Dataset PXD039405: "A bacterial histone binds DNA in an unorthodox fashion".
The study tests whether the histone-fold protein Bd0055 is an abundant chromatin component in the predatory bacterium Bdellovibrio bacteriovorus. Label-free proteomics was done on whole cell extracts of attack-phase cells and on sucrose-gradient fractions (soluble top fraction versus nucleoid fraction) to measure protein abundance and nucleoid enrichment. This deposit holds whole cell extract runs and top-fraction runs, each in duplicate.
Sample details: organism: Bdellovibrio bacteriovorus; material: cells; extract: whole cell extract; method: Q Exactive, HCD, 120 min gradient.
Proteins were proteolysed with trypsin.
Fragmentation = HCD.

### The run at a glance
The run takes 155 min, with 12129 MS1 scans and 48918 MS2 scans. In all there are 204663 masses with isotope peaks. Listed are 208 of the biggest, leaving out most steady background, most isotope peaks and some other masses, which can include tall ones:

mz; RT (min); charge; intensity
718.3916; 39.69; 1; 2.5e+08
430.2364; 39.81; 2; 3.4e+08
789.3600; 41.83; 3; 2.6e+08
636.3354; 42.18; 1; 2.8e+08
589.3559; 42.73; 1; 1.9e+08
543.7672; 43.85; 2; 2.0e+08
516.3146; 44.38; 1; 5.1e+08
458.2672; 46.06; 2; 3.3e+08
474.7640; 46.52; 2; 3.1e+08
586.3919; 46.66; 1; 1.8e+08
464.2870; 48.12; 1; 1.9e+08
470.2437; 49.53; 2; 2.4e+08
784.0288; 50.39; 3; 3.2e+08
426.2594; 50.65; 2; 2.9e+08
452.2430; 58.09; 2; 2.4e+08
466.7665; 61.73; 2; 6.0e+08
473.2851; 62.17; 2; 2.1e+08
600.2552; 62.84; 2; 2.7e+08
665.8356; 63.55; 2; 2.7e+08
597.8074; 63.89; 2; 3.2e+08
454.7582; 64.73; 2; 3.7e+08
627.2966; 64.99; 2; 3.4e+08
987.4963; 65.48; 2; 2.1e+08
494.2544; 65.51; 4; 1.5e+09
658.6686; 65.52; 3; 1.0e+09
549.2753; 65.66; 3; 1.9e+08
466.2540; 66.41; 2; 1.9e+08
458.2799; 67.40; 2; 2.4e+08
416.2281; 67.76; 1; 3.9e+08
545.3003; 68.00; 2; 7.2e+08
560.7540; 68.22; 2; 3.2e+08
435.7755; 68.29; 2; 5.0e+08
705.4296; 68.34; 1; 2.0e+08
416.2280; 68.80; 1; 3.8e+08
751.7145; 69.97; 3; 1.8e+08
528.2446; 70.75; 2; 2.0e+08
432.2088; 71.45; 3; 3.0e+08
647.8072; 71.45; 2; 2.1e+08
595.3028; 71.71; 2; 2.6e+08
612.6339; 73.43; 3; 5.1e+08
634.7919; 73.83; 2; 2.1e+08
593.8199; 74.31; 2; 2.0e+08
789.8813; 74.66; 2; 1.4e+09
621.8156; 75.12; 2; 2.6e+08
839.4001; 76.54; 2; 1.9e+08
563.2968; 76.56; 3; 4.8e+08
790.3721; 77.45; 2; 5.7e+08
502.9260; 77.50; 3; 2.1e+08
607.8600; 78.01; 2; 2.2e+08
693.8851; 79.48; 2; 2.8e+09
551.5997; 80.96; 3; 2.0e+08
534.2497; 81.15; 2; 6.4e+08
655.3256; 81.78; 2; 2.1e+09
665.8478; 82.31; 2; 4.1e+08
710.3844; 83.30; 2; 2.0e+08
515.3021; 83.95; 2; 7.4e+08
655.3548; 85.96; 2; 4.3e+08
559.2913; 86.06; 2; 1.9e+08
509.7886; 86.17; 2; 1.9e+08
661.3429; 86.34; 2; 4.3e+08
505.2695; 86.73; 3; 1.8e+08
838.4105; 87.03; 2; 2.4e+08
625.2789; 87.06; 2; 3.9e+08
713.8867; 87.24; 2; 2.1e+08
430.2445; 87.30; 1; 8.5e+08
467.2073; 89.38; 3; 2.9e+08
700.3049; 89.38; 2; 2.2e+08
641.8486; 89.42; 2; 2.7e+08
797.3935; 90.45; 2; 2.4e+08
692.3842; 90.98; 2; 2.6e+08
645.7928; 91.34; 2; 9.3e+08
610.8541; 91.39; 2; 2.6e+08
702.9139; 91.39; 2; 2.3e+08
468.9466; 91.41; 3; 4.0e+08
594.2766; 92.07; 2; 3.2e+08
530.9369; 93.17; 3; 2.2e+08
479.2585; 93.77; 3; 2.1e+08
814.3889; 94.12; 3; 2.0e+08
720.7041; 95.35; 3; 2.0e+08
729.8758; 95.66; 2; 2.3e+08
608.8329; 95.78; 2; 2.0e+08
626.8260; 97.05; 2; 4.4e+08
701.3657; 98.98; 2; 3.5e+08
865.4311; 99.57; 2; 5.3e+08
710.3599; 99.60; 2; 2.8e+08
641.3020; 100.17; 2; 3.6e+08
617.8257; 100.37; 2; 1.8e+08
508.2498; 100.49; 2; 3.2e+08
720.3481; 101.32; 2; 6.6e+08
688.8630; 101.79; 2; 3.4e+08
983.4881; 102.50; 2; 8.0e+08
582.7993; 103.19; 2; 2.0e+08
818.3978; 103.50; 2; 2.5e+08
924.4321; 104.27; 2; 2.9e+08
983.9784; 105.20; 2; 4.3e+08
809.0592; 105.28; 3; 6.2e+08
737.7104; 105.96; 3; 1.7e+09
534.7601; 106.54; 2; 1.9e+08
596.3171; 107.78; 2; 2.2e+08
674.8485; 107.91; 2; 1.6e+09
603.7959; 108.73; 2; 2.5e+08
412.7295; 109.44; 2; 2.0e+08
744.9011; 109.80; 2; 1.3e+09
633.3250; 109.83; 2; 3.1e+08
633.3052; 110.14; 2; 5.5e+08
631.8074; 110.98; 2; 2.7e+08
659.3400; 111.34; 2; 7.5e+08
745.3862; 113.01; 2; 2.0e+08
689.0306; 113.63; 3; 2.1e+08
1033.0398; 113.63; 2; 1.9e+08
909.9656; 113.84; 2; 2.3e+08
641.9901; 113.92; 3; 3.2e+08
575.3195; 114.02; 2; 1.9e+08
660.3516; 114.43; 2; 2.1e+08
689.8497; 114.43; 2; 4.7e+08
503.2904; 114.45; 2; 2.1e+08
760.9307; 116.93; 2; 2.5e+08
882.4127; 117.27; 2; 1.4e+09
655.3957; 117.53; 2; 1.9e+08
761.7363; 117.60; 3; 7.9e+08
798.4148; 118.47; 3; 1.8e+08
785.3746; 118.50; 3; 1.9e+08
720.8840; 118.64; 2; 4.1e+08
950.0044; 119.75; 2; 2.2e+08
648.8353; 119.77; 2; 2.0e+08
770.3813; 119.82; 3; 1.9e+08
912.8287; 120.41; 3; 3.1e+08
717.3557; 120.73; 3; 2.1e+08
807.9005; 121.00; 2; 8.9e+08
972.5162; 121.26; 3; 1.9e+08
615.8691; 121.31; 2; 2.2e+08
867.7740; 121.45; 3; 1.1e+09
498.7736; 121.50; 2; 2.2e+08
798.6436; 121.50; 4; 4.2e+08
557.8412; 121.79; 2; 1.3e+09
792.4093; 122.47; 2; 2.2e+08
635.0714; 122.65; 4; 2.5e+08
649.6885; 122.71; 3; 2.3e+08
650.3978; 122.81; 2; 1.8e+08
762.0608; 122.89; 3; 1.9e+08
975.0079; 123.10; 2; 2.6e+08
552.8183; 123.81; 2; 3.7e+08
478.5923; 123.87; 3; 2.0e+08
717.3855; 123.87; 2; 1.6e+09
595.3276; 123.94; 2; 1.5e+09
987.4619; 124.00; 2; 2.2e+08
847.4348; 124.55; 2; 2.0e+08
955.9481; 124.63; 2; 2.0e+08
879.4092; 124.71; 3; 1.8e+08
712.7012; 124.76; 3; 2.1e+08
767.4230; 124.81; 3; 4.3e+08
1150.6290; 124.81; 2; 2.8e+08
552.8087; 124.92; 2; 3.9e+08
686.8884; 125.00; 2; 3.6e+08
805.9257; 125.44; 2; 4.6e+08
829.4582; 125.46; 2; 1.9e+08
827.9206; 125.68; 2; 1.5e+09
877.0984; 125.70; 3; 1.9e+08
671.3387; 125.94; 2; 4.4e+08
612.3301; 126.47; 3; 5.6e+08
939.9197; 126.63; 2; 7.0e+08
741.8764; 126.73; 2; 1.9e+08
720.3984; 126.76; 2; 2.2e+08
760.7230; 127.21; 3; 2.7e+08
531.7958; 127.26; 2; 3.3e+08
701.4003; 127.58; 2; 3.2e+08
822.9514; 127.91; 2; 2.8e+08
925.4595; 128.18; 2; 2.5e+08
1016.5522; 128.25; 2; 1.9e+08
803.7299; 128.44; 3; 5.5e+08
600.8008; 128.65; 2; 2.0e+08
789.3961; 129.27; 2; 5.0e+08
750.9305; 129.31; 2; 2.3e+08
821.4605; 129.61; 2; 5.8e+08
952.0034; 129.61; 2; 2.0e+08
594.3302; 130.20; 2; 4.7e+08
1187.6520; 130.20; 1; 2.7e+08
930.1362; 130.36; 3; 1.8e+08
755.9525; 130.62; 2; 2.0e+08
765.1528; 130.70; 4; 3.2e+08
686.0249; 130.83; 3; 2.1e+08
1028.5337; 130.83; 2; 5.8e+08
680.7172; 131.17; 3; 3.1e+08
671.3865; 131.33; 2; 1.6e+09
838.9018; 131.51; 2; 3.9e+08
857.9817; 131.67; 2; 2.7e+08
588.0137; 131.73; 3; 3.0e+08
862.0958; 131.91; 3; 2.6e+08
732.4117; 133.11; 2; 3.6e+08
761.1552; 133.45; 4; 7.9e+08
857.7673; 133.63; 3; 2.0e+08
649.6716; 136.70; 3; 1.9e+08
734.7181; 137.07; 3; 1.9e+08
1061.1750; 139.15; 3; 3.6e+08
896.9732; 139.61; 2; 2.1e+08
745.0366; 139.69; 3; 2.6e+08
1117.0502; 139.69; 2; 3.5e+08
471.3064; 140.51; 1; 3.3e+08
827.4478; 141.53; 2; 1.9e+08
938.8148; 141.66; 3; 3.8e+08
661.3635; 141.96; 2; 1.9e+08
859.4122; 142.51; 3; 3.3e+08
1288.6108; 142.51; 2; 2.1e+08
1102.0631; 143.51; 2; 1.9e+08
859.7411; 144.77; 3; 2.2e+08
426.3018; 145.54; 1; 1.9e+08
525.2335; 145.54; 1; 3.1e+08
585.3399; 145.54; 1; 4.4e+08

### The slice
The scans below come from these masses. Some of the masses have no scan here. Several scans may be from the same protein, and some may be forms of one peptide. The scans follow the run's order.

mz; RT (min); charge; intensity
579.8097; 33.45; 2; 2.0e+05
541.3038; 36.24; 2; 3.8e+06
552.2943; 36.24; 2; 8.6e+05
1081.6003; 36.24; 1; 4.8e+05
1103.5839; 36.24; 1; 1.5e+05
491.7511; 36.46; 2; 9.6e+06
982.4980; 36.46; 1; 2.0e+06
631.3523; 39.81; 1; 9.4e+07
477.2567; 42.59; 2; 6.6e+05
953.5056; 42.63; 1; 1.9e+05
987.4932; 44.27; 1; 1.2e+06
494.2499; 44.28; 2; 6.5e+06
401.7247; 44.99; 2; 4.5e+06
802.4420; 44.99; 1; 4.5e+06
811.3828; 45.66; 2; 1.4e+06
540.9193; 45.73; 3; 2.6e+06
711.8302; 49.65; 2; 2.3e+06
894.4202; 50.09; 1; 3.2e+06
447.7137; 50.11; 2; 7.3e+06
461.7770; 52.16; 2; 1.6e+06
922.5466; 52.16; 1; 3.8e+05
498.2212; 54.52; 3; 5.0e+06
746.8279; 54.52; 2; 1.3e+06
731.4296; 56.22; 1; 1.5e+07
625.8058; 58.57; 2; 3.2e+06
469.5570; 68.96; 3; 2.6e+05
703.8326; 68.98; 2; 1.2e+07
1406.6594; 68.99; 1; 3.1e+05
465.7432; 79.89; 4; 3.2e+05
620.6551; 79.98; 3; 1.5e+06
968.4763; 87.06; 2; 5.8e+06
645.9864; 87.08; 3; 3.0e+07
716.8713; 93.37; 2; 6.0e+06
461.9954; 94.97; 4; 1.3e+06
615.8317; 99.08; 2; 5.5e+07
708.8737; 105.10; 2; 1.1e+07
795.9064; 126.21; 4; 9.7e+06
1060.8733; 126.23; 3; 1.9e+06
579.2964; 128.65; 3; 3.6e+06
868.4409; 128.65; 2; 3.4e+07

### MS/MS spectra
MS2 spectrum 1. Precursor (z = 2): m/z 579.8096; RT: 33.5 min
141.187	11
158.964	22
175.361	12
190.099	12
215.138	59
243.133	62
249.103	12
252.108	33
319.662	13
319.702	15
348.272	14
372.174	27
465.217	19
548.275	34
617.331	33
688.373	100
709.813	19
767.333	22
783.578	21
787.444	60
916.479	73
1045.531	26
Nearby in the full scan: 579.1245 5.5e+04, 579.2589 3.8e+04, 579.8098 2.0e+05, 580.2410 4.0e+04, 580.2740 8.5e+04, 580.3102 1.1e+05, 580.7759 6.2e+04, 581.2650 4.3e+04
Putative IDs:
  IEEVAEK(cam)QR - 70%
From: Ribonuclease Y 1 (rny1, Q6MNQ3), if the peptide is right
Fragment matches:
y(5)	688.373
y(7)	916.479
b(2)	243.133
y(6)	787.444
a(2)	215.138
y(4)	617.331
b(3)	372.174
y(8)	1045.531

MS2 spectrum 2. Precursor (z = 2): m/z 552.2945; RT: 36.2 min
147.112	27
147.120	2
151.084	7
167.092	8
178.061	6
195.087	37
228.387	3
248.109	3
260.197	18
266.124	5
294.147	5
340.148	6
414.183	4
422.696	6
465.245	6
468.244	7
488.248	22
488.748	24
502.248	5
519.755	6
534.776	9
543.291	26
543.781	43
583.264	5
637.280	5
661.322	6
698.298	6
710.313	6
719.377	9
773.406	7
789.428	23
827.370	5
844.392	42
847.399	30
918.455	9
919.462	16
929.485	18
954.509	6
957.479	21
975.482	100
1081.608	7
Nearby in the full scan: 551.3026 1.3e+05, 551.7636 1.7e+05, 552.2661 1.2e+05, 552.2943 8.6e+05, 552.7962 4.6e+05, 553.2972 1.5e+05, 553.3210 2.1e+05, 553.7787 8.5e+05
Putative IDs:
  KGEAHIGELK plus a sodium ion in place of a proton (+21.982 Da), site not determined - 90%
From: Ribonuclease Y 1 (rny1, Q6MNQ3)
Fragment matches:
y(9)	975.482
precursor-NH3^2	543.781
b(8)	844.392
y(1)	147.112
precursor-H2O^2	543.291
y(9)^2 isotope	488.748
y(7)	789.428
y(9)^2	488.248
b(9)	957.479
a(9)	929.485
y(2)	260.197
y(8)	918.455
y(4)	468.244
b(8)^2	422.696
b(8)-NH3	827.370
b(8)-NH3^2	414.183

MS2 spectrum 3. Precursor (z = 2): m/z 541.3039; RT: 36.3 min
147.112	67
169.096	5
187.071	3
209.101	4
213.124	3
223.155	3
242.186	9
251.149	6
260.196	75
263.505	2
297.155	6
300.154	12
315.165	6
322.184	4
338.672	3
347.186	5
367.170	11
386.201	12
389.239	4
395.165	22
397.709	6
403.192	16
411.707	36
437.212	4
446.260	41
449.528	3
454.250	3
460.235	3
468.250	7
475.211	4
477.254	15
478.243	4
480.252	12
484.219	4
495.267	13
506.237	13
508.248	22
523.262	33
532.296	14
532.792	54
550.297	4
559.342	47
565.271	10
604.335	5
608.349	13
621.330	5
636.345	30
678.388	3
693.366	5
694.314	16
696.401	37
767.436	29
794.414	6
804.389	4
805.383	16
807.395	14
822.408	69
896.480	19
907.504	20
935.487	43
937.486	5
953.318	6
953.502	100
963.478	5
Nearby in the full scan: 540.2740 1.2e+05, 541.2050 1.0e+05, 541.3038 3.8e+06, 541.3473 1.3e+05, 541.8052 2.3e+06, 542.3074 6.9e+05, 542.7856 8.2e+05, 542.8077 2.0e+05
Compared with scan 2, the neutral mass is about 21.98 Da lighter. The peaks in common include that scan's y(1) and y(2). Moved by the same mass, divided by the ion's charge: that scan's b(8) to 822.408, b(8)^2 to 411.707, b(9) to 935.487, y(4) to 446.260, y(7) to 767.436.
Putative IDs:
  KGEAHIGELK - 99%
From: Ribonuclease Y 1 (rny1, Q6MNQ3)
Fragment matches:
y(9)	953.502
y(2)	260.196
b(8)	822.408
y(1)	147.112
precursor-NH3^2	532.792
y(5)	559.342
b(9)	935.487
y(4)	446.260
y(6)	696.401
b(8)^2	411.707
b(5)	523.262
b(6)	636.345
y(7)	767.436
int(GEAH)	395.165
y(8)	896.480
b(8)-NH3^2	403.192
b(8)-NH3	805.383
y(9)^2	477.254
precursor-H2O^2	532.296
b(5)-NH3	506.237
a(5)	495.267
a(6)	608.349
int(IGE)	300.154
b(4)	386.201
y(2)-H2O	242.186
b(9)^2	468.250
a(8)	794.414
b(3)	315.165
int(HI)	251.149
b(3)-H2O	297.155
b(7)	693.366
b(7)^2	347.186
b(2)-NH3	169.096
int(AHI)	322.184
int(AH)	209.101
int(HIGE)	437.212
y(3)	389.239
int(HI-CO)	223.155
y(6)-H2O	678.388
int(GE)	187.071
b(7)-NH3^2	338.672

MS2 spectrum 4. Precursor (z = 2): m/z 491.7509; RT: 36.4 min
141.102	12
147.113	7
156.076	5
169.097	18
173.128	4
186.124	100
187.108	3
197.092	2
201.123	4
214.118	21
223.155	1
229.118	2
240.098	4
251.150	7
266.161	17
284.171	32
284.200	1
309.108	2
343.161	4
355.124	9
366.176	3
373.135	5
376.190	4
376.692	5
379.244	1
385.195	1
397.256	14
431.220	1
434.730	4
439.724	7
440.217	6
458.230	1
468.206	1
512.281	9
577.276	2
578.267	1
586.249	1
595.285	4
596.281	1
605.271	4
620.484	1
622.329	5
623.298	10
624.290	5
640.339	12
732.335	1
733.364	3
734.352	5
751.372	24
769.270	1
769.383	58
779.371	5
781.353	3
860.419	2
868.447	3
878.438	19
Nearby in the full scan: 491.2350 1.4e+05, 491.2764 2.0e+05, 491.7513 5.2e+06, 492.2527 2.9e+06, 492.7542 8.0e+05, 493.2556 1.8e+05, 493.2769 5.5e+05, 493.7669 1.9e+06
Putative IDs:
  NVEQDIHK - 99%
From: Ribonuclease Y 1 (rny1, Q6MNQ3)
Fragment matches:
a(2)	186.124
y(6)	769.383
y(2)	284.171
y(6)-H2O	751.372
b(2)	214.118
y(2)-H2O	266.161
y(3)	397.256
y(5)	640.339
int(EQD-H2O)	355.124
y(4)	512.281
y(1)	147.113
int(IH)	251.150
int(EQD)	373.135
y(5)-H2O	622.329
y(7)^2	434.730
int(VE-CO)	201.123
b(3)	343.161
y(6)-H2O^2	376.190
y(7)	868.447
int(DIH)	366.176
b(2)-NH3	197.092
int(VE)	229.118
y(3)-H2O	379.244
int(IH-CO)	223.155
y(6)^2	385.195
b(5)	586.249

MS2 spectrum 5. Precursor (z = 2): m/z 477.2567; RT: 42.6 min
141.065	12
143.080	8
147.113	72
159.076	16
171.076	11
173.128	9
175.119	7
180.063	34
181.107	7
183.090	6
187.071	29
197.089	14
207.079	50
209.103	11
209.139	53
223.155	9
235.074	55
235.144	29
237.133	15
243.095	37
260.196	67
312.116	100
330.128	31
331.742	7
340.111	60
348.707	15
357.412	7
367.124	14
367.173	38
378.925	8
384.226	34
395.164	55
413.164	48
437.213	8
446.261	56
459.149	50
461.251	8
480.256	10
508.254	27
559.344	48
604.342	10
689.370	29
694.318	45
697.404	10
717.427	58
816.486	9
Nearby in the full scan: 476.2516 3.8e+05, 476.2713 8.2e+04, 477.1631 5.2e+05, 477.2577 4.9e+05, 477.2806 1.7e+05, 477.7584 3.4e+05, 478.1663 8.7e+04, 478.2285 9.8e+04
Against scan 3, the neutral mass is about 128.09 Da lighter. Shared peaks include scan 3's y(1), y(2), y(4) and y(5). Shifted by that mass: that scan's b(3) to 187.071 (b(2) here), b(5) to 395.164 (b(4) here), b(6) to 508.254 (b(5) here), b(8) to 694.318 (b(7) here).
Putative IDs:
  GEAHIGELK - 99%
From: Ribonuclease Y 1 (rny1, Q6MNQ3)
Fragment matches:
y(1)	147.113
y(2)	260.196
y(4)	446.261
b(4)	395.164
y(5)	559.344
b(7)	694.318
a(4)	367.173
y(7)^2	384.226
b(2)	187.071
b(5)	508.254
a(2)	159.076
y(6)^2	348.707
a(5)	480.256
int(HIGE)	437.213

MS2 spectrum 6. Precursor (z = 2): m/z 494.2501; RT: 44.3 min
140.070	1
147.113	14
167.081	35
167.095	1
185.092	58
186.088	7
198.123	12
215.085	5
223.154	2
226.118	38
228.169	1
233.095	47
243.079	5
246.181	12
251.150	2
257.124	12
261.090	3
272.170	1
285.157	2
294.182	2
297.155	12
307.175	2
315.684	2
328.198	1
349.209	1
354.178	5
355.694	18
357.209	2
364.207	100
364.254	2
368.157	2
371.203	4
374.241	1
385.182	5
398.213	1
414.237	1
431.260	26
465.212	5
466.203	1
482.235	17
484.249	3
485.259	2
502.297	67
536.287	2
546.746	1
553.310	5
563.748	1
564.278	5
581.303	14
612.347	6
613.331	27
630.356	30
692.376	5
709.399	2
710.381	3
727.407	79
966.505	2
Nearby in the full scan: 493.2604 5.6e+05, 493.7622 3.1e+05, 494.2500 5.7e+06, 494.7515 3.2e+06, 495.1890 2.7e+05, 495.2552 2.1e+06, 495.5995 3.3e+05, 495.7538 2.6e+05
Putative IDs:
  EMPQAGQVK - 99%
From: Ribonuclease Y 1 (rny1, Q6MNQ3)
Fragment matches:
y(7)^2	364.207
y(7)	727.407
y(5)	502.297
a(2)	233.095
int(PQ)	226.118
y(6)	630.356
y(6)-NH3	613.331
y(4)	431.260
y(7)-NH3^2	355.694
int(PQAGQ)	482.235
y(1)	147.113
int(PQAGQV)	581.303
int(PQA)	297.155
int(PQ-CO)	198.123
int(QAG)	257.124
y(2)	246.181
int(GQ)	186.088
int(PQAG)	354.178
int(QAGQ)	385.182
b(2)-H2O	243.079
b(2)	261.090
y(7)-NH3	710.381
y(3)-NH3	357.209
int(GQV)	285.157
y(6)^2	315.684
y(2)-H2O	228.169
y(3)	374.241
y(4)-NH3	414.237

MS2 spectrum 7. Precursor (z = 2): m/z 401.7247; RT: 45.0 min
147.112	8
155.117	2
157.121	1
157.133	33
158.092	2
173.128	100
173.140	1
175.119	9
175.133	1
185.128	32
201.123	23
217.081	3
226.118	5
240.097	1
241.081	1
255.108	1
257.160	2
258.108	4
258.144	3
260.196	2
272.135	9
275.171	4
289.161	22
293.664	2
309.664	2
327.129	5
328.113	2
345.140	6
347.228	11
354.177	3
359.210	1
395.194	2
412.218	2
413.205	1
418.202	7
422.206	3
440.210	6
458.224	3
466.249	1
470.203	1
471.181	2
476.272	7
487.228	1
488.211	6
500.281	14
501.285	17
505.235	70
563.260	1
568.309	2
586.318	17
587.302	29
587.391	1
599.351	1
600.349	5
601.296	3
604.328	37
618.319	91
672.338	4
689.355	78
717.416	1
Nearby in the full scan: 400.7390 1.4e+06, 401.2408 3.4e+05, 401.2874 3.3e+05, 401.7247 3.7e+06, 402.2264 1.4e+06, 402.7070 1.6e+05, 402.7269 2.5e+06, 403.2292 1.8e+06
Putative IDs:
  IAISENR - 99%
From: Ribonuclease Y 1 (rny1, Q6MNQ3)
Fragment matches:
int(IS-CO)	173.128
y(5)	618.319
y(6)	689.355
y(4)	505.235
a(2)	157.133
b(2)	185.128
int(IS)	201.123
y(2)	289.161
y(2)-NH3	272.135
y(1)	175.119
y(3)	418.202
y(4)-NH3	488.211
y(5)-NH3	601.296
int(SE)	217.081
y(1)-NH3	158.092
y(5)^2	309.664
y(4)-H2O	487.228

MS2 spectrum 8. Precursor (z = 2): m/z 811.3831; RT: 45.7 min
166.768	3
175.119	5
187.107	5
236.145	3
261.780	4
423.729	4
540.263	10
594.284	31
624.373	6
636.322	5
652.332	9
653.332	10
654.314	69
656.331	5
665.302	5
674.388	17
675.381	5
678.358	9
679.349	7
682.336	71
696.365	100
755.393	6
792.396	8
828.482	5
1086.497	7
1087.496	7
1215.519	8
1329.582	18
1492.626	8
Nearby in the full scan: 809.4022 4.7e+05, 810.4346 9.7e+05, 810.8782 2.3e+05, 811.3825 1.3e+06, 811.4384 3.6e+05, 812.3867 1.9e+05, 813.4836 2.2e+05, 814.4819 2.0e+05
Putative IDs:
  KYNESEDVC(cam)HAIR at M+1 - 90%
From: Ribonuclease Y 1 (rny1, Q6MNQ3)
Fragment matches:
y(11)	1329.582
y(10)	1215.519
y(12)	1492.626
y(9) isotope	1087.496
y(9)	1086.497
y(6)	755.393
y(1)	175.119
y(11)^2	665.302
y(5)	656.331

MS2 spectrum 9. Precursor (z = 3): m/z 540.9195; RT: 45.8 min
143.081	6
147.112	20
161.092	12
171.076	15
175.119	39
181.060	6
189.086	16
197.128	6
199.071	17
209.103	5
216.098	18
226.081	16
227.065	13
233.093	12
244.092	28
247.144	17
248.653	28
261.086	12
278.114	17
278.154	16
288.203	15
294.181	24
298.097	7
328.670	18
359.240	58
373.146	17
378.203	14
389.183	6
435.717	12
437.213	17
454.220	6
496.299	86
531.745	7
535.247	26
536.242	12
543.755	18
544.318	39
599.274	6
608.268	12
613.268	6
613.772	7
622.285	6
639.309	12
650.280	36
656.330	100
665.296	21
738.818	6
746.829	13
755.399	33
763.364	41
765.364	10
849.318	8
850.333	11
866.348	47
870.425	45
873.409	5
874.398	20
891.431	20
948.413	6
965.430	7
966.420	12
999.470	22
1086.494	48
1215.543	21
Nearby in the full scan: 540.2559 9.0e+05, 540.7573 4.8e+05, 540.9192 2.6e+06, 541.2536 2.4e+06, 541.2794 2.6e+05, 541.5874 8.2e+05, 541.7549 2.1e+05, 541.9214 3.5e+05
Putative IDs:
  KYNESEDVC(cam)HAIR - 99%
From: Ribonuclease Y 1 (rny1, Q6MNQ3)
Fragment matches:
y(5)	656.330
y(4)	496.299
y(3)	359.240
y(9)	1086.494
b(7)	866.348
y(7)	870.425
y(1)	175.119
y(6)	755.399
int(NE)	244.092
y(4)^2	248.653
b(4)	535.247
y(8)	999.470
y(10)	1215.543
y(11)^2	665.296
int(NE-CO)	216.098
y(5)^2	328.670
y(9)^2	543.755
int(YN)	278.114
int(NE-H2O)	226.081
y(2)	288.203
y(6)^2	378.203
y(12)^2	746.829
y(7)^2	435.717
y(5)-NH3	639.309
b(7)-NH3	849.318
b(8)	965.430
int(C(cam)H)	298.097
y(10)-H2O^2	599.274
b(3)-NH3	389.183
b(5)	622.285
int(HA)	209.103
Looks chimeric with: STQINEEMK (2+), giving y(1) 147.112, b(2) 189.086, y(2) 278.154, y(4) 536.242, y(5) 650.280, y(6) 763.364, y(7) 891.431

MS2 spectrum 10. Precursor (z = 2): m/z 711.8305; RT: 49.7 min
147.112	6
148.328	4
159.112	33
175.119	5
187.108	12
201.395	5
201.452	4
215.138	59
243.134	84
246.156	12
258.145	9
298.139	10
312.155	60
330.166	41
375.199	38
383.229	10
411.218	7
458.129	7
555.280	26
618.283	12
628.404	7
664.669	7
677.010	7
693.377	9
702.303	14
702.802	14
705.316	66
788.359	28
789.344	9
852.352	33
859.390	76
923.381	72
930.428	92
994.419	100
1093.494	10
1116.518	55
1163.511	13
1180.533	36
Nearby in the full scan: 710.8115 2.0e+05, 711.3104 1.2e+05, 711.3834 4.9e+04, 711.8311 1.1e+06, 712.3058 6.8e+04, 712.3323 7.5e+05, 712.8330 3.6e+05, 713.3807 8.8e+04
Putative IDs:
  LESVAAM(ox)SQDEAR - 99%
From: Ribonuclease Y 1 (rny1, Q6MNQ3)
Fragment matches:
y(9)	994.419
y(9)-CH4SO	930.428
b(2)	243.134
y(8)-CH4SO	859.390
y(8)	923.381
y(6)	705.316
b(3)-H2O	312.155
a(2)	215.138
b(3)	330.166
y(3)	375.199
y(11)	1180.533
y(7)	852.352
int(SV-CO)	159.112
y(5)	618.283
y(2)	246.156
int(SV)	187.108
y(10)	1093.494
int(SVA)	258.145
y(1)	175.119

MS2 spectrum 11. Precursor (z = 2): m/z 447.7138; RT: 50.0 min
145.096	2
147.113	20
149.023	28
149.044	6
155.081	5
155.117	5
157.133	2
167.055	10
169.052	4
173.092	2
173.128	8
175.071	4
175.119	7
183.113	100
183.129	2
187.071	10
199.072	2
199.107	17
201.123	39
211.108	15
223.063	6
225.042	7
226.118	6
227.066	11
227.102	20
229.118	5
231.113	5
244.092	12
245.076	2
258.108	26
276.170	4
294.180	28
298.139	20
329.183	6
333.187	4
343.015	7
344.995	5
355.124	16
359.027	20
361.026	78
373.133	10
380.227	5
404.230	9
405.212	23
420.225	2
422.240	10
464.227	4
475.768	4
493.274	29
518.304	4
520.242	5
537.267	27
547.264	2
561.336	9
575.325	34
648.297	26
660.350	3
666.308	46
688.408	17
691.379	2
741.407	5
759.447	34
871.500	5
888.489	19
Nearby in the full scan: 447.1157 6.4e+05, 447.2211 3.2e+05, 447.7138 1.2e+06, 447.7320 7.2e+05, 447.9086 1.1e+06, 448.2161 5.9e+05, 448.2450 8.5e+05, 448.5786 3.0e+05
Putative IDs:
  EVEDQFK - 99%
From: Ribonuclease Y 1 (rny1, Q6MNQ3)
Fragment matches:
y(5)	666.308
a(2)	201.123
y(2)	294.180
y(4)	537.267
y(5)-H2O	648.297
y(3)-NH3	405.212
y(1)	147.113
int(EDQ-H2O)	355.124
b(2)-H2O	211.108
int(EDQ)	373.133
y(3)	422.240
y(3)-H2O	404.230
b(2)	229.118
y(4)-NH3	520.242
y(2)-H2O	276.170

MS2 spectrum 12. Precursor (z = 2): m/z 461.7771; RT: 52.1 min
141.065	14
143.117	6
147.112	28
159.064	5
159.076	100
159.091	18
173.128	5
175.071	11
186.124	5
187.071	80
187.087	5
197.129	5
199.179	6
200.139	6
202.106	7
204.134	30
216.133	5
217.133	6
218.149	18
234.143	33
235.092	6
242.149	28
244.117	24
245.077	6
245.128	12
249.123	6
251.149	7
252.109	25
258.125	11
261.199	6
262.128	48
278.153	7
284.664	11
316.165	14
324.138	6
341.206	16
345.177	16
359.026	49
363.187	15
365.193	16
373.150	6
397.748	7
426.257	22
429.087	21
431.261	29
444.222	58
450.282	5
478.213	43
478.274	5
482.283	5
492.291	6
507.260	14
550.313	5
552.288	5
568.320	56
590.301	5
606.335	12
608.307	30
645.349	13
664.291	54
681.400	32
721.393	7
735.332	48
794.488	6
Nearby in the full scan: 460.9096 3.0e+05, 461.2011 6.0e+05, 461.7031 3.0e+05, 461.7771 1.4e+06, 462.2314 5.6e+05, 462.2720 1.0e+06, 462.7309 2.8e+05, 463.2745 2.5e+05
Putative IDs:
  AGLLHNIGK - 99%
From: Ribonuclease Y 1 (rny1, Q6MNQ3)
Fragment matches:
y(5)	568.320
y(6)	681.400
y(2)	204.134
y(4)	431.261
b(3)	242.149
y(1)	147.112
y(8)^2	426.257
y(6)^2	341.206
int(LHN)	365.193
b(6)	606.335
y(5)^2	284.664
y(7)^2	397.748
y(7)	794.488
b(5)	492.291
y(2)-H2O	186.124
y(4)^2	216.133
int(LLHN)	478.274
Looks chimeric with: DAAWDESK (2+), giving b(2) 187.071, y(2) 234.143, y(3) 363.187, y(4) 478.213, y(5) 664.291, y(6) 735.332

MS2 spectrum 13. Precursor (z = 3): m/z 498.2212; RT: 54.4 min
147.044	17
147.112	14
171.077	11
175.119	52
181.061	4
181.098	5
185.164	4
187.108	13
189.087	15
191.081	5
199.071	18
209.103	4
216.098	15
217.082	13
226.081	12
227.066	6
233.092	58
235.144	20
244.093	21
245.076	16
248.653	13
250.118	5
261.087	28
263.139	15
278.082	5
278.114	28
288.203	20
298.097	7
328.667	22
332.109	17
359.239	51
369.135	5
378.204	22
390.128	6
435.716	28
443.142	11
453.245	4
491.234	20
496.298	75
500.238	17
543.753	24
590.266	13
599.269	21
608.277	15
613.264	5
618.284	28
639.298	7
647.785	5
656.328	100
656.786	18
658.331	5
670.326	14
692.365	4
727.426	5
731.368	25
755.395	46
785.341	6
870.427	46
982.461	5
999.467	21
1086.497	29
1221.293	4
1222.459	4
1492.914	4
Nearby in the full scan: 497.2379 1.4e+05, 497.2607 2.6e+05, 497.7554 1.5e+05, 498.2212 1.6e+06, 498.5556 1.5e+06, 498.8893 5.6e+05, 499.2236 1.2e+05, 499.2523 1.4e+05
Compared with scan 9, the neutral mass is about 128.09 Da lighter. Recurring here: that scan's y(5)^2, y(6), y(6)^2, y(7), y(7)^2, y(8), y(9) and y(9)^2.
Putative IDs:
  YNESEDVC(cam)HAIR - 99%
From: Ribonuclease Y 1 (rny1, Q6MNQ3)
Fragment matches:
y(5)	656.328
y(4)	496.298
y(1)	175.119
y(3)	359.239
y(6)	755.395
y(7)	870.427
y(9)	1086.497
b(2)	278.114
y(7)^2	435.716
b(2)-NH3	261.087
y(9)^2	543.753
y(5)^2	328.667
y(6)^2	378.204
y(10)-H2O^2	599.269
int(NE)	244.093
y(8)	999.467
y(8)-H2O^2	491.234
y(2)	288.203
int(ES-H2O)	199.071
y(11)-NH3^2	656.786
int(SED)	332.109
y(8)^2	500.238
int(ED)	245.076
y(10)^2	608.277
int(ES-CO)	189.087
int(NE-CO)	216.098
y(4)^2	248.653
int(ES)	217.082
int(NE-H2O)	226.081
y(5)-NH3	639.298
int(C(cam)H)	298.097
int(ED-H2O)	227.066
b(3)-NH3	390.128
a(2)	250.118
int(C(cam)HA)	369.135
int(HA)	209.103

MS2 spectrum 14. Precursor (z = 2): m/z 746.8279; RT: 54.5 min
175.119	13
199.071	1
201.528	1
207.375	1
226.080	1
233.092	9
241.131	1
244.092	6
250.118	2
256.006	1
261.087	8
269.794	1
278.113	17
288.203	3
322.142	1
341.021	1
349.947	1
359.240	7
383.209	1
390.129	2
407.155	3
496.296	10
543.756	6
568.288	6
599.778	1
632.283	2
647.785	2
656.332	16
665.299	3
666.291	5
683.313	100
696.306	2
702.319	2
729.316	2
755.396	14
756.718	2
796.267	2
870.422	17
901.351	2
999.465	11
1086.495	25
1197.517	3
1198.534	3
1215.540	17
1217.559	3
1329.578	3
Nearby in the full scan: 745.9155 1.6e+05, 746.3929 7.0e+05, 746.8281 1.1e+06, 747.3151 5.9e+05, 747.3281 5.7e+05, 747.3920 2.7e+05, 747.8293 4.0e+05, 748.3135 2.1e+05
The same neutral mass as scan 13, in a different charge state and at about the same time. The peaks in common include that scan's y(3), y(4), y(5), y(6), y(7), y(8), y(9) and y(9)^2.
Putative IDs:
  YNESEDVC(cam)HAIR - 99%
From: Ribonuclease Y 1 (rny1, Q6MNQ3)
Fragment matches:
y(9)	1086.495
b(2)	278.113
y(7)	870.422
y(10)	1215.540
y(5)	656.332
y(6)	755.396
y(1)	175.119
y(8)	999.465
y(4)	496.296
b(2)-NH3	261.087
y(3)	359.240
y(9)^2	543.756
int(NE)	244.092
y(10)-H2O	1197.517
b(3)	407.155
y(2)	288.203
y(11)	1329.578
y(11)^2	665.299
b(3)-NH3	390.129
a(2)	250.118
int(NE-H2O)	226.080

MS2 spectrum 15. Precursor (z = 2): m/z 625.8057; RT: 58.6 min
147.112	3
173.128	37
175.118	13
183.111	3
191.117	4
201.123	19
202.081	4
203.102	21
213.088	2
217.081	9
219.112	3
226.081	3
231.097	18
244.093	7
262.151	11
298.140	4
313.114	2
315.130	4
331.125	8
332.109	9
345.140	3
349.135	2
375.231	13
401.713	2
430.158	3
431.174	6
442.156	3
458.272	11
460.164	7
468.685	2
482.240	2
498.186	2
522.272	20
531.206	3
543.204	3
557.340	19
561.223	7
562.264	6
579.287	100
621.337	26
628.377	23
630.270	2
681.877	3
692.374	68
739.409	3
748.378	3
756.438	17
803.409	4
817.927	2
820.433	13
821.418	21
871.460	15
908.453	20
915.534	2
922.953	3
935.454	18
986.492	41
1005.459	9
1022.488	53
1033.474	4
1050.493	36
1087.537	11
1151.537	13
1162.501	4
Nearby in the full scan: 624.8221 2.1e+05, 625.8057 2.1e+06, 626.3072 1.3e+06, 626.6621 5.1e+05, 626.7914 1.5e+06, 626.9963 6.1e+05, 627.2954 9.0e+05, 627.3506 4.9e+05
Putative IDs:
  VTDDQAVM(ox)LSR - 99%
From: Ribonuclease Y 1 (rny1, Q6MNQ3)
Fragment matches:
y(6)	692.374
y(9)-CH4SO	986.492
a(2)	173.128
y(9)	1050.493
y(5)	621.337
y(6)-CH4SO	628.377
y(4)	522.272
y(5)-CH4SO	557.340
b(2)	201.123
y(8)	935.454
y(7)-CH4SO	756.438
y(8)-CH4SO	871.460
y(3)	375.231
y(10)	1151.537
y(1)	175.118
y(7)	820.433
y(2)	262.151
y(10)-CH4SO	1087.537
y(4)-CH4SO	458.272
int(TDD)	332.109
int(TDDQ)	460.164
b(4)	431.174
y(7)-NH3	803.409
int(DQA)	315.130
b(3)-H2O	298.140
b(2)-H2O	183.111
int(DDQA)	430.158
b(6)	630.270
y(7)-H2O^2	401.713

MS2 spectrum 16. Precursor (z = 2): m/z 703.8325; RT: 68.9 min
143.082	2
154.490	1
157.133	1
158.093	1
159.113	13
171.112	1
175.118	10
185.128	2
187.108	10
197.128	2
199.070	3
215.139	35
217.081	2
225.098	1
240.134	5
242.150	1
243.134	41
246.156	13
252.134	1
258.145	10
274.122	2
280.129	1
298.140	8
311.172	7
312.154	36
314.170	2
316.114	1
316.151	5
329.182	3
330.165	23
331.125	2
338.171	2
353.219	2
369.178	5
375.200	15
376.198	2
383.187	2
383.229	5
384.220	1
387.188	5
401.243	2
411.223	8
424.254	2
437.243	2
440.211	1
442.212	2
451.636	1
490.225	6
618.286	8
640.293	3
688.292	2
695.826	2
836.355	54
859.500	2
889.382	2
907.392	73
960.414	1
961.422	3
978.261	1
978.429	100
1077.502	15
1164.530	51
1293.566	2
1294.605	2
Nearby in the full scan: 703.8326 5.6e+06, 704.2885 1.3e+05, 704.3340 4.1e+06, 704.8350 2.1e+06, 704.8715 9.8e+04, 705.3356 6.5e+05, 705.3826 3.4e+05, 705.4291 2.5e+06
Against scan 10, the neutral mass is about 16.00 Da lighter. Shared peaks include that scan's b(2), b(3), y(1), y(2), y(3) and y(5). Moved by the same mass: that scan's y(7) to 836.355, y(8) to 907.392, y(9) to 978.429, y(10) to 1077.502, y(11) to 1164.530.
Putative IDs:
  LESVAAMSQDEAR - 99%
From: Ribonuclease Y 1 (rny1, Q6MNQ3)
Fragment matches:
y(9)	978.429
y(8)	907.392
y(7)	836.355
y(11)	1164.530
b(2)	243.134
b(3)-H2O	312.154
a(2)	215.139
b(3)	330.165
y(3)	375.200
y(10)	1077.502
int(SV-CO)	159.113
y(2)	246.156
y(1)	175.118
int(SV)	187.108
int(SVA)	258.145
b(4)-H2O	411.223
y(5)	618.286
int(ESV-H2O)	298.140
y(4)	490.225
int(SVA-H2O)	240.134
int(ESV)	316.151
int(ESVA)	387.188
int(SVAA)	329.182
int(ES-H2O)	199.070
y(12)	1293.566
int(AAM)	274.122
y(6)-NH3	688.292
int(ES)	217.081
y(8)-H2O	889.382
int(SQD)	331.125
int(AA)	143.082
y(9)-H2O	960.414
int(VA)	171.112
int(VAA)	242.150
int(DEA)	316.114
y(1)-NH3	158.093

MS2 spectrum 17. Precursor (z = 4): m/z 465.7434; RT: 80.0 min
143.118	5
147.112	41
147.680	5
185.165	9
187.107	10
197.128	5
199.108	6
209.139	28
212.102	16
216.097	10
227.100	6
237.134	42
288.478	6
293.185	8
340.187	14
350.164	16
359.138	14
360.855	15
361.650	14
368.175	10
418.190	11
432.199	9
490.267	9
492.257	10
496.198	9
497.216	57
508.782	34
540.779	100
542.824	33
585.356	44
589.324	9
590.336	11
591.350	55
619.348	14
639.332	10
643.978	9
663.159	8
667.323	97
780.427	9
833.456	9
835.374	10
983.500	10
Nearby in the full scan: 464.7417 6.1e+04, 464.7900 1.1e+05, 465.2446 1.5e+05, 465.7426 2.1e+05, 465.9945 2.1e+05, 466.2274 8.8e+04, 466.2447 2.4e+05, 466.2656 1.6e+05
Putative IDs:
  HVMELGIPNM(ox)HPELVK - 99%
From: Ribonuclease Y 1 (rny1, Q6MNQ3)
Fragment matches:
y(9)^2	540.779
b(6)	667.323
b(4)	497.216
y(5)	585.356
b(2)	237.134
y(1)	147.112
y(9)-CH4SO^2	508.782
a(2)	209.139
b(3)-H2O	350.164
int(PN)	212.102
y(9)^3	360.855
int(PNM(ox))	359.138
int(PEL)	340.187
a(6)	639.332
y(8)^2	492.257
b(3)	368.175
y(8)	983.500
int(PNM(ox)H)	496.198
y(5)^2	293.185
int(PE-CO)	199.108
int(PE)	227.100

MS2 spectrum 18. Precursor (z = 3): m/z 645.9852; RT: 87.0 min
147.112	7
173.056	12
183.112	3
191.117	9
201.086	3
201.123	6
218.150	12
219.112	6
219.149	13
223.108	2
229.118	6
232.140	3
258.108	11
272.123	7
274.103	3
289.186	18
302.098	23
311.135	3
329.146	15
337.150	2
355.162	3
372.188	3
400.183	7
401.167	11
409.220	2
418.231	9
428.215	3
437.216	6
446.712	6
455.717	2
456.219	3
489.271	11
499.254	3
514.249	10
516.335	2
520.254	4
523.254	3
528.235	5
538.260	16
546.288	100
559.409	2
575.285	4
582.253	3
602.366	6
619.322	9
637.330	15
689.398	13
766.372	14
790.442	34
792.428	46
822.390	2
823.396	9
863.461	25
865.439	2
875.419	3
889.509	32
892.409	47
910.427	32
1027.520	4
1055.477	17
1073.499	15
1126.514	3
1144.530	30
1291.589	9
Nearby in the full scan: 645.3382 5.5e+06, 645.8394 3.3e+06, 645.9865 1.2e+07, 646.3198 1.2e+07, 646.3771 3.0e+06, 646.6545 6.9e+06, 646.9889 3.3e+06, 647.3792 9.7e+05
Putative IDs:
  AIDHTVEGSYAFVGAEAAK - 99%
From: Ribonuclease Y 1 (rny1, Q6MNQ3)
Fragment matches:
y(6)	546.288
b(9)-H2O	892.409
y(8)	792.428
b(9)	910.427
b(11)	1144.530
y(9)	863.461
y(3)	289.186
b(10)-H2O	1055.477
b(5)	538.260
int(GAEA)	329.146
b(10)	1073.499
b(6)	637.330
b(7)	766.372
y(2)	218.150
y(5)	489.271
int(GAE)	258.108
y(4)	418.231
b(6)-H2O	619.322
b(12)	1291.589
b(8)	823.396
y(1)	147.112
int(AEA)	272.123
b(9)-H2O^2	446.712
b(4)	437.216
y(2)-NH3	201.123
b(4)^2	219.112
int(ID)	229.118
b(10)-H2O^2	528.235
b(5)-H2O	520.254
b(11)-H2O	1126.514
int(AE)	201.086
int(EGS)	274.103
a(4)	409.220
b(9)^2	455.717
Looks chimeric with: GDEVVTSSGILGR (2+), giving b(2) 173.056, y(2) 232.140, b(3) 302.098, b(4) 401.167, y(6) 602.366, y(7) 689.398, y(8) 790.442, y(9) 889.509

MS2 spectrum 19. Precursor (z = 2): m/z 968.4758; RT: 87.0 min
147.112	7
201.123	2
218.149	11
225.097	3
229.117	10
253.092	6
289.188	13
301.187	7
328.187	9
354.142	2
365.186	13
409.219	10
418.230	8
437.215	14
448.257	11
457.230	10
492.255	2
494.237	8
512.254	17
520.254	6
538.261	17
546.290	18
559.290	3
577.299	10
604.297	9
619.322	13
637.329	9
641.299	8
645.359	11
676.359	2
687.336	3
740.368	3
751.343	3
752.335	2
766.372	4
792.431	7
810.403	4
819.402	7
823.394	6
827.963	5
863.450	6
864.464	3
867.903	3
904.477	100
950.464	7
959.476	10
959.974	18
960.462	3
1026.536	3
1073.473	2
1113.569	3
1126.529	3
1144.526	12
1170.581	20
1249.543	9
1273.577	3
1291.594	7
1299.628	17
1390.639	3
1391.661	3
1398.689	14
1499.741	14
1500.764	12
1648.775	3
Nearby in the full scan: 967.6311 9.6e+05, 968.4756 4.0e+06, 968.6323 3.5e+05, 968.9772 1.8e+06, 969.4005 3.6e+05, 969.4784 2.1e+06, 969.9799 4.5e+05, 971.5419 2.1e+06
Same neutral mass as scan 18, at another charge and at about the same time. Shared peaks include scan 18's b(12), y(1), y(2), y(3), y(4), y(6), y(8) and y(9).
Putative IDs:
  AIDHTVEGSYAFVGAEAAK - 99%
From: Ribonuclease Y 1 (rny1, Q6MNQ3)
Fragment matches:
y(12)	1170.581
precursor-NH3^2	959.974
y(6)	546.290
y(13)	1299.628
b(5)	538.261
y(15)	1499.741
y(14)	1398.689
b(4)	437.215
b(6)-H2O	619.322
y(3)	289.188
b(11)	1144.526
y(7)	645.359
y(2)	218.149
a(4)	409.219
precursor-H2O^2	959.476
int(ID)	229.117
b(6)	637.329
y(13)-H2O^2	641.299
y(4)	418.230
y(1)	147.112
b(12)	1291.594
y(8)	792.431
int(DH)	253.092
b(5)-H2O	520.254
y(9)	863.450
b(8)	823.394
b(7)	766.372
int(DH-CO)	225.097
y(11)	1113.569
b(11)-H2O	1126.529
b(12)-H2O	1273.577
y(10)	1026.536
y(17)-NH3^2	867.903
y(2)-NH3	201.123
int(DHT)	354.142
b(10)	1073.473

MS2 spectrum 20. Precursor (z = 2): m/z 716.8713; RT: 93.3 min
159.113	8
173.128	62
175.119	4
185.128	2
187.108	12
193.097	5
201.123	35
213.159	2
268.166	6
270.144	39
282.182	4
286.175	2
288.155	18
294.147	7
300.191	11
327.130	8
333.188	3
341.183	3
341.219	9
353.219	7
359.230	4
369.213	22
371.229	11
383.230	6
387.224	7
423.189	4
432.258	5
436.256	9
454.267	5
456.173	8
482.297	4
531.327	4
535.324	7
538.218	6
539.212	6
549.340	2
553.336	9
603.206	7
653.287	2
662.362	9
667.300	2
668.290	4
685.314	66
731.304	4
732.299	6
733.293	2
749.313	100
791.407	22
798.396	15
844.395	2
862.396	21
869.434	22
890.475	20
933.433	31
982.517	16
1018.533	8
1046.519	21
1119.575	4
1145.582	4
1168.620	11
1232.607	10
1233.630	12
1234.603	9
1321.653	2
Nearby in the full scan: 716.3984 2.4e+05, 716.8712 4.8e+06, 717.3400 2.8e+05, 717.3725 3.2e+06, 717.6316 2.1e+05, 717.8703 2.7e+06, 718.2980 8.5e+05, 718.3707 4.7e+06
Putative IDs:
  TVSVLALPNDEM(ox)K - 99%
From: Ribonuclease Y 1 (rny1, Q6MNQ3)
Fragment matches:
y(6)	749.313
y(6)-CH4SO	685.314
a(2)	173.128
b(3)-H2O	270.144
b(2)	201.123
y(8)	933.433
y(8)-CH4SO	869.434
b(4)-H2O	369.213
y(7)	862.396
y(9)	1046.519
b(3)	288.155
y(9)-CH4SO	982.517
y(7)-CH4SO	798.396
int(VS)	187.108
y(11)-CH4SO	1168.620
int(SVL)	300.191
int(SVLA)	371.229
y(11)	1232.607
b(6)-H2O	553.336
int(VS-CO)	159.113
int(PNDE)	456.173
int(PND)	327.130
int(PNDEM(ox))	603.206
y(2)	294.147
b(4)	387.224
int(VSV-H2O)	268.166
y(4)	538.218
y(6)-H2O	731.304
y(10)	1145.582
int(ALP)	282.182
y(3)	423.189
a(4)	359.230
b(5)-H2O	482.297
int(LA)	185.128
y(7)-H2O	844.395
int(VSV)	286.175
int(VL)	213.159
Looks chimeric with: LSDTQVEMVVSAR (2+), giving y(1) 175.119, y(3) 333.188, y(4) 432.258, y(5) 531.327, y(6) 662.362, y(7) 791.407, y(8) 890.475, y(9) 1018.533, y(10) 1119.575, y(11) 1234.603

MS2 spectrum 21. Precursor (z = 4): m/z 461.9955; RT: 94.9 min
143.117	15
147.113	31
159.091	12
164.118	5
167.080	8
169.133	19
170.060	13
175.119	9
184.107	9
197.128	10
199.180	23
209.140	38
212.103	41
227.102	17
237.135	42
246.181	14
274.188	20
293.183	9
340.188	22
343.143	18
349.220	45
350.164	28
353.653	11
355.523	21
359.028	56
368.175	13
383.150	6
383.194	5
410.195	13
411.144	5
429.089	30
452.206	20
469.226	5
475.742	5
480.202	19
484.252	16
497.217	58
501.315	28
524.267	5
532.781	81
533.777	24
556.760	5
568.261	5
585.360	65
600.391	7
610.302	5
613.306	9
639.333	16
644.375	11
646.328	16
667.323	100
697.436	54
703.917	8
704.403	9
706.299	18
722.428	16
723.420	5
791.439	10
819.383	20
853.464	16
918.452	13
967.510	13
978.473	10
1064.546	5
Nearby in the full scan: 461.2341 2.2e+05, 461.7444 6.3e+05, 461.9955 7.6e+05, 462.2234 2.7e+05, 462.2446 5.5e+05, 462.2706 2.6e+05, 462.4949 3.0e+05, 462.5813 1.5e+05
Putative IDs:
  HVMELGIPNMHPELVK at M+1 - 99%
From: Ribonuclease Y 1 (rny1, Q6MNQ3)
Fragment matches:
b(6)	667.323
y(9)^2	532.781
y(5)	585.360
b(4)	497.217
b(2)	237.135
int(PN)	212.103
a(2)	209.140
y(1)	147.113
b(3)-H2O	350.164
int(PEL)	340.188
y(9)^3	355.523
int(PNMH)	480.202
int(PNMHPE)	706.299
int(PNM)	343.143
int(PE)	227.102
y(8)^2	484.252
y(7)	853.464
y(2)	246.181
b(3)	368.175
y(8)	967.510
int(PN-CO)	184.107
y(6)-H2O	704.403
y(5)^2	293.183
int(NMH)	383.150
a(4)	469.226
b(5)	610.302
y(8)-NH3^2	475.742
y(9)	1064.546
y(9)-NH3^2	524.267

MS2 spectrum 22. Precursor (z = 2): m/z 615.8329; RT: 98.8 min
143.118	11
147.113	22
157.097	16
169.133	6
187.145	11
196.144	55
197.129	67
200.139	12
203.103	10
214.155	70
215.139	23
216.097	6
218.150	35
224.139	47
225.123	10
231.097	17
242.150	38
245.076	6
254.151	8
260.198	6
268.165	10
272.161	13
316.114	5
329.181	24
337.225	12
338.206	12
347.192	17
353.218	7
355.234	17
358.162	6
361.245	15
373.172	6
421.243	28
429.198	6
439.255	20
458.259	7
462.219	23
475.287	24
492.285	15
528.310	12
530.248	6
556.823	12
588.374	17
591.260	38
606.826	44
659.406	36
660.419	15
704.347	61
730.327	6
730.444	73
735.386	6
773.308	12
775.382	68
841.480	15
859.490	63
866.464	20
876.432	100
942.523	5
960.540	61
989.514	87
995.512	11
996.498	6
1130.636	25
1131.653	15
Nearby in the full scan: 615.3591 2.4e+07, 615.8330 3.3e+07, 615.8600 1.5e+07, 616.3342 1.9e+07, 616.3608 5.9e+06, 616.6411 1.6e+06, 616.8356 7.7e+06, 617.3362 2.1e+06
Putative IDs:
  QLLTALEDEAK - 99%
From: Ribonuclease Y 1 (rny1, Q6MNQ3)
Fragment matches:
y(8)	876.432
y(9)	989.514
a(2)	214.155
y(7)	775.382
int(LT-H2O)	197.129
y(6)	704.347
b(2)-H2O	224.139
precursor-H2O^2	606.826
b(2)	242.150
y(5)	591.260
y(2)	218.150
y(3)-H2O	329.181
int(LT)	215.139
y(4)	462.219
y(1)	147.113
b(8)-H2O	866.464
b(4)-NH3	439.255
b(3)	355.234
y(3)	347.192
y(2)-H2O	200.139
b(3)-H2O	337.225
b(3)-NH3	338.206
b(9)-H2O	995.512
int(LT-CO)	187.145
b(2)-NH3	225.123
int(ED)	245.076
int(ALED)	429.198
int(LED)	358.162
int(DEA)	316.114

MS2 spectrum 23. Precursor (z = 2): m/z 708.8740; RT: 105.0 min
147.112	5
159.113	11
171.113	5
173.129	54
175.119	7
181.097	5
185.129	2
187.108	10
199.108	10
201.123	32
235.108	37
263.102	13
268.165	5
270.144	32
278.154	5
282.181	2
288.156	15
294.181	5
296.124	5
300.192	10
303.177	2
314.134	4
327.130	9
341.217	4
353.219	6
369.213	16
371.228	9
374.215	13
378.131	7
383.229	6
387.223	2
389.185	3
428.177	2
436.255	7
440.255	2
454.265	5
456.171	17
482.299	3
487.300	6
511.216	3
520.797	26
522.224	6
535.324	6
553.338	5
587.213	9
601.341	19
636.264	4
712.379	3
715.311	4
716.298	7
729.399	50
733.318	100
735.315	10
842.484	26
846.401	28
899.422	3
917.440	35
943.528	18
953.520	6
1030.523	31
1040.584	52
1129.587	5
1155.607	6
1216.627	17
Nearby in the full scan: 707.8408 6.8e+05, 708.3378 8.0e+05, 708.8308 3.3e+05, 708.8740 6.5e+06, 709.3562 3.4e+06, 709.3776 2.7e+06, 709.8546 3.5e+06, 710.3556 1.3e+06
Relative to scan 20, the neutral mass is about 15.99 Da lighter. Shared peaks include scan 20's b(2), b(3) and b(4). Shifted by that mass: scan 20's y(2) to 278.154, y(4) to 522.224, y(6) to 733.318, y(7) to 846.401, y(8) to 917.440.
Putative IDs:
  TVSVLALPNDEMK - 99%
From: Ribonuclease Y 1 (rny1, Q6MNQ3)
Fragment matches:
y(6)	733.318
a(2)	173.129
y(8)	917.440
b(2)	201.123
b(3)-H2O	270.144
y(9)	1030.523
y(7)	846.401
y(11)	1216.627
int(PNDE)	456.171
b(4)-H2O	369.213
b(3)	288.156
int(VS-CO)	159.113
int(VS)	187.108
int(SVL)	300.192
int(PNDEM)	587.213
int(SVLA)	371.228
int(PND)	327.130
y(6)-NH3	716.298
y(4)	522.224
y(2)	278.154
b(6)-H2O	553.338
y(10)	1129.587
y(1)	147.112
y(6)-H2O	715.311
y(5)	636.264
y(8)-H2O	899.422
b(5)-H2O	482.299
y(3)-H2O	389.185
int(LA)	185.129
b(4)	387.223
int(ALP)	282.181
Looks chimeric with: DFDPTIQNIAQR (2+), giving y(1) 175.119, b(2) 263.102, y(2) 303.177, y(3) 374.215, b(3) 378.131, y(4) 487.300, y(5) 601.341, y(6) 729.399, y(7) 842.484, y(8) 943.528, y(9) 1040.584, y(10) 1155.607

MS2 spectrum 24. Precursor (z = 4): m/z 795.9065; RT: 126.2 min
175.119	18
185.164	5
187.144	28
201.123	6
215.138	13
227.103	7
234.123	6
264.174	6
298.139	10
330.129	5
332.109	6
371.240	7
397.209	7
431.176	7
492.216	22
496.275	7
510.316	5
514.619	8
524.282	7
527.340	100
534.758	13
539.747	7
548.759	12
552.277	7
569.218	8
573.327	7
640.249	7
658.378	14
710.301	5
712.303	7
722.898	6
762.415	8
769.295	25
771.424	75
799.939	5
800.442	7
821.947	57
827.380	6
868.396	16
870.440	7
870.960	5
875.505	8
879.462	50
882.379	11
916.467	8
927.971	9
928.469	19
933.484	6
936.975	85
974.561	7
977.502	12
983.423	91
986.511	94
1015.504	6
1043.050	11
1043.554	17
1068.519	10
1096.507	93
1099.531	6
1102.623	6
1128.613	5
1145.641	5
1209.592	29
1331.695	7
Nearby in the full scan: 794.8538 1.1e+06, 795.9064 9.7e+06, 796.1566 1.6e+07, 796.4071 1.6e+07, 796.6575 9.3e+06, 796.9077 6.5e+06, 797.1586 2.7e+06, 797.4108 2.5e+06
Putative IDs:
  TLEAHC(cam)GVDLIVDDTPEAVVISGFDPVRR - 99%
From: Ribonuclease Y 1 (rny1, Q6MNQ3)
Fragment matches:
y(4)	527.340
y(18)^2	986.511
b(10)	1096.507
b(9)	983.423
y(17)^2	936.975
y(14)^2	771.424
y(15)^2	821.947
y(16)^2	879.462
b(11)	1209.592
a(2)	187.144
b(9)^2	492.216
y(17)-NH3^2	928.469
y(1)	175.119
y(19)^2 isotope	1043.554
b(8)	868.396
y(12)^2	658.378
b(2)	215.138
b(10)^2	548.759
y(18)-H2O^2	977.502
y(19)^2	1043.050
int(PEA)	298.139
a(10)	1068.519
y(17)-H2O^2	927.971
y(14)^3	514.619
y(14)-H2O^2	762.415
y(8)-NH3	916.467
b(5)	552.277
b(10)-H2O^2	539.747
a(5)	524.282
int(PE)	227.103
b(6)	712.303
int(PEAVV)	496.275
int(VDDT)	431.176
b(4)-H2O	397.209
y(10)^2	573.327
int(IS)	201.123
y(13)^2	722.898
y(8)	933.484
y(4)^2	264.174
int(DDT)	332.109
y(4)-NH3	510.316
int(VDD)	330.129
y(10)	1145.641
y(10)-NH3	1128.613

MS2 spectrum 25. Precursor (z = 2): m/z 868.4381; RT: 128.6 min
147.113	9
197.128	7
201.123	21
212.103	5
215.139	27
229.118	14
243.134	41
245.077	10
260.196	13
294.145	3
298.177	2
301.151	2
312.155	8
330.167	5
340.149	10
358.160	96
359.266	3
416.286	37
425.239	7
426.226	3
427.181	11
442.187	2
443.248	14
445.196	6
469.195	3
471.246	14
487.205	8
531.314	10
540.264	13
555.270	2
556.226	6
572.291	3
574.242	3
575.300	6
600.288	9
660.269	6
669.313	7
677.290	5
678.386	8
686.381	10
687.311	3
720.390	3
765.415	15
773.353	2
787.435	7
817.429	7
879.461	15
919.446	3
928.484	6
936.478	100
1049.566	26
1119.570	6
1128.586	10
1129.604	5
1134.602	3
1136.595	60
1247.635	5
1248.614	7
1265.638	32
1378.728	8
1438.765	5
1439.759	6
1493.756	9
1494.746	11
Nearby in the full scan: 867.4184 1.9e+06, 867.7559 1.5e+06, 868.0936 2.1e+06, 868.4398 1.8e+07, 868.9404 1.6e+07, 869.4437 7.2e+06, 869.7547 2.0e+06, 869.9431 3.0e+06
Putative IDs:
  LEDLESIGNSFDGVLK - 99%
From: Ribonuclease Y 1 (rny1, Q6MNQ3)
Fragment matches:
y(9)	936.478
b(3)	358.160
y(11)	1136.595
b(2)	243.134
y(4)	416.286
y(12)	1265.638
a(2)	215.139
y(10)	1049.566
int(SI)	201.123
y(8)	879.461
y(7)	765.415
a(4)	443.248
int(DL)	229.118
b(4)	471.246
y(2)	260.196
y(5)	531.314
int(ED)	245.077
b(3)-H2O	340.149
b(5)	600.288
y(1)	147.113
y(14)	1493.756
int(EDLE)	487.205
y(6)	678.386
y(13)	1378.728
b(6)-H2O	669.313
y(12)-NH3	1248.614
y(11)-NH3	1119.570
int(DLES)	445.196
y(12)-H2O	1247.635
a(3)	330.167
y(3)	359.266
b(6)	687.311
y(9)-NH3	919.446
a(5)	572.291

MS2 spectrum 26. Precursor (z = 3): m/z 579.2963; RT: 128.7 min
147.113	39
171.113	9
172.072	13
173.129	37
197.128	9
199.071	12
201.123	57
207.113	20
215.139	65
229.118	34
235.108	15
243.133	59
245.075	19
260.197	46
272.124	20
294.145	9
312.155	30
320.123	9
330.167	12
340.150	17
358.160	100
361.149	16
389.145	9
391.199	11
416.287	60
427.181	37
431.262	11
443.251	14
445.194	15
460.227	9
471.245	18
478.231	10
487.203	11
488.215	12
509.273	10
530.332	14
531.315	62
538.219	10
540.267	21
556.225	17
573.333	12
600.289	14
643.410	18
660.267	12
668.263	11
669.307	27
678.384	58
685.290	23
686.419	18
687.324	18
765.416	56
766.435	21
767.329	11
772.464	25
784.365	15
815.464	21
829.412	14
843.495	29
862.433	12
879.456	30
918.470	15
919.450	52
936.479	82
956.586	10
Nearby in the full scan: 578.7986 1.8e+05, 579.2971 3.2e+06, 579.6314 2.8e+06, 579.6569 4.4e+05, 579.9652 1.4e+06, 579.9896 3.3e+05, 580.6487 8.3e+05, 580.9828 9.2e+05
The same neutral mass as scan 25, in a different charge state and at about the same time. Recurring here: that scan's y(1), y(2), y(4), y(5), y(6), y(7), y(8) and y(9).
Putative IDs:
  LEDLESIGNSFDGVLK - 99%
From: Ribonuclease Y 1 (rny1, Q6MNQ3)
Fragment matches:
b(3)	358.160
y(9)	936.479
a(2)	215.139
y(5)	531.315
y(4)	416.287
b(2)	243.133
y(6)	678.384
int(SI)	201.123
y(7)	765.416
y(9)-NH3	919.450
y(2)	260.197
y(1)	147.113
int(SI-CO)	173.129
int(DL)	229.118
y(8)	879.456
b(6)-H2O	669.307
int(DGV)	272.124
int(SF-CO)	207.113
int(ED)	245.075
b(6)	687.324
b(4)	471.245
b(3)-H2O	340.150
int(SF)	235.108
y(9)-H2O	918.470
int(DLES)	445.194
a(4)	443.251
b(5)	600.289
int(GN)	172.072
a(3)	330.167
y(8)-NH3	862.433
int(EDLE)	487.203
y(9)-NH3^2	460.227
int(IG)	171.113
int(FDG)	320.123

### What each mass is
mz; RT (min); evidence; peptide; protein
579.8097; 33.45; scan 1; IEEVAEK(cam)QR (uncertain); rny1, if the peptide is right
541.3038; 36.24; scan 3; KGEAHIGELK; rny1
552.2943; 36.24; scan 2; KGEAHIGELK + a sodium ion in place of a proton (+21.982 Da) (site open); rny1
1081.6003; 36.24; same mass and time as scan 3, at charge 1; KGEAHIGELK; rny1
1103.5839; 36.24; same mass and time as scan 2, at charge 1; KGEAHIGELK + a sodium ion in place of a proton (+21.982 Da) (site open); rny1
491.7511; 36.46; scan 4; NVEQDIHK; rny1
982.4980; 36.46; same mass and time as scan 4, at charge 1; NVEQDIHK; rny1
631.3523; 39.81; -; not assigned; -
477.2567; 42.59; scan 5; GEAHIGELK; rny1
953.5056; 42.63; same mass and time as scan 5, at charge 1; GEAHIGELK; rny1
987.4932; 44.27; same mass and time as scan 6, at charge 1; EMPQAGQVK; rny1
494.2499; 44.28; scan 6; EMPQAGQVK; rny1
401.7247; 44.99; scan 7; IAISENR; rny1
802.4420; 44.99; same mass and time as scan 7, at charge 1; IAISENR; rny1
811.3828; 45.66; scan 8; KYNESEDVC(cam)HAIR at M+1; rny1
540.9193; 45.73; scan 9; KYNESEDVC(cam)HAIR; rny1
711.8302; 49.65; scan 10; LESVAAM(ox)SQDEAR; rny1
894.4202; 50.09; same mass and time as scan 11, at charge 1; EVEDQFK; rny1
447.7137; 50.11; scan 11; EVEDQFK; rny1
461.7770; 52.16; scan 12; AGLLHNIGK; rny1
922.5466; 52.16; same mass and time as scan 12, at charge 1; AGLLHNIGK; rny1
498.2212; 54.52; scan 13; YNESEDVC(cam)HAIR; rny1
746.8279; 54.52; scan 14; YNESEDVC(cam)HAIR; rny1
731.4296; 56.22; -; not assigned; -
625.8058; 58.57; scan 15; VTDDQAVM(ox)LSR; rny1
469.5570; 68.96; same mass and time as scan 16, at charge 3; LESVAAMSQDEAR; rny1
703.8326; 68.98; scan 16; LESVAAMSQDEAR; rny1
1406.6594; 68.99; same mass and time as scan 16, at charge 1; LESVAAMSQDEAR; rny1
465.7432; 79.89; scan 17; HVMELGIPNM(ox)HPELVK; rny1
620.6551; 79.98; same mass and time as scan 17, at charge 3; HVMELGIPNM(ox)HPELVK; rny1
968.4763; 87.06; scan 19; AIDHTVEGSYAFVGAEAAK; rny1
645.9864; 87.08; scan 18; AIDHTVEGSYAFVGAEAAK; rny1
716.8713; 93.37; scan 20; TVSVLALPNDEM(ox)K; rny1
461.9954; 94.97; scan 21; HVMELGIPNMHPELVK at M+1; rny1
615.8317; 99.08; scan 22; QLLTALEDEAK; rny1
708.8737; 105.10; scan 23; TVSVLALPNDEMK; rny1
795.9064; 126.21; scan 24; TLEAHC(cam)GVDLIVDDTPEAVVISGFDPVRR; rny1
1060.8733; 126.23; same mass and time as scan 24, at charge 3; TLEAHC(cam)GVDLIVDDTPEAVVISGFDPVRR; rny1
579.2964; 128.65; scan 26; LEDLESIGNSFDGVLK; rny1
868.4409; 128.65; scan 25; LEDLESIGNSFDGVLK; rny1

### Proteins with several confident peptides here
- Scans 2, 3, 4, 5, 6, 7, 8, 9, 10, 11, 12, 13, 14, 15, 16, 17, 18, 19, 20, 21, 22, 23, 24, 25 and 26: 17 peptides of Ribonuclease Y 1 (rny1, Q6MNQ3). These scans cover residues 69-76, 94-100, 120-126, 133-142, 145-157, 159-169, 211-223, 236-264, 307-322, 365-405, 446-461, 480-490 and 499-507 of its 521 residues. Scan 1 may belong here too.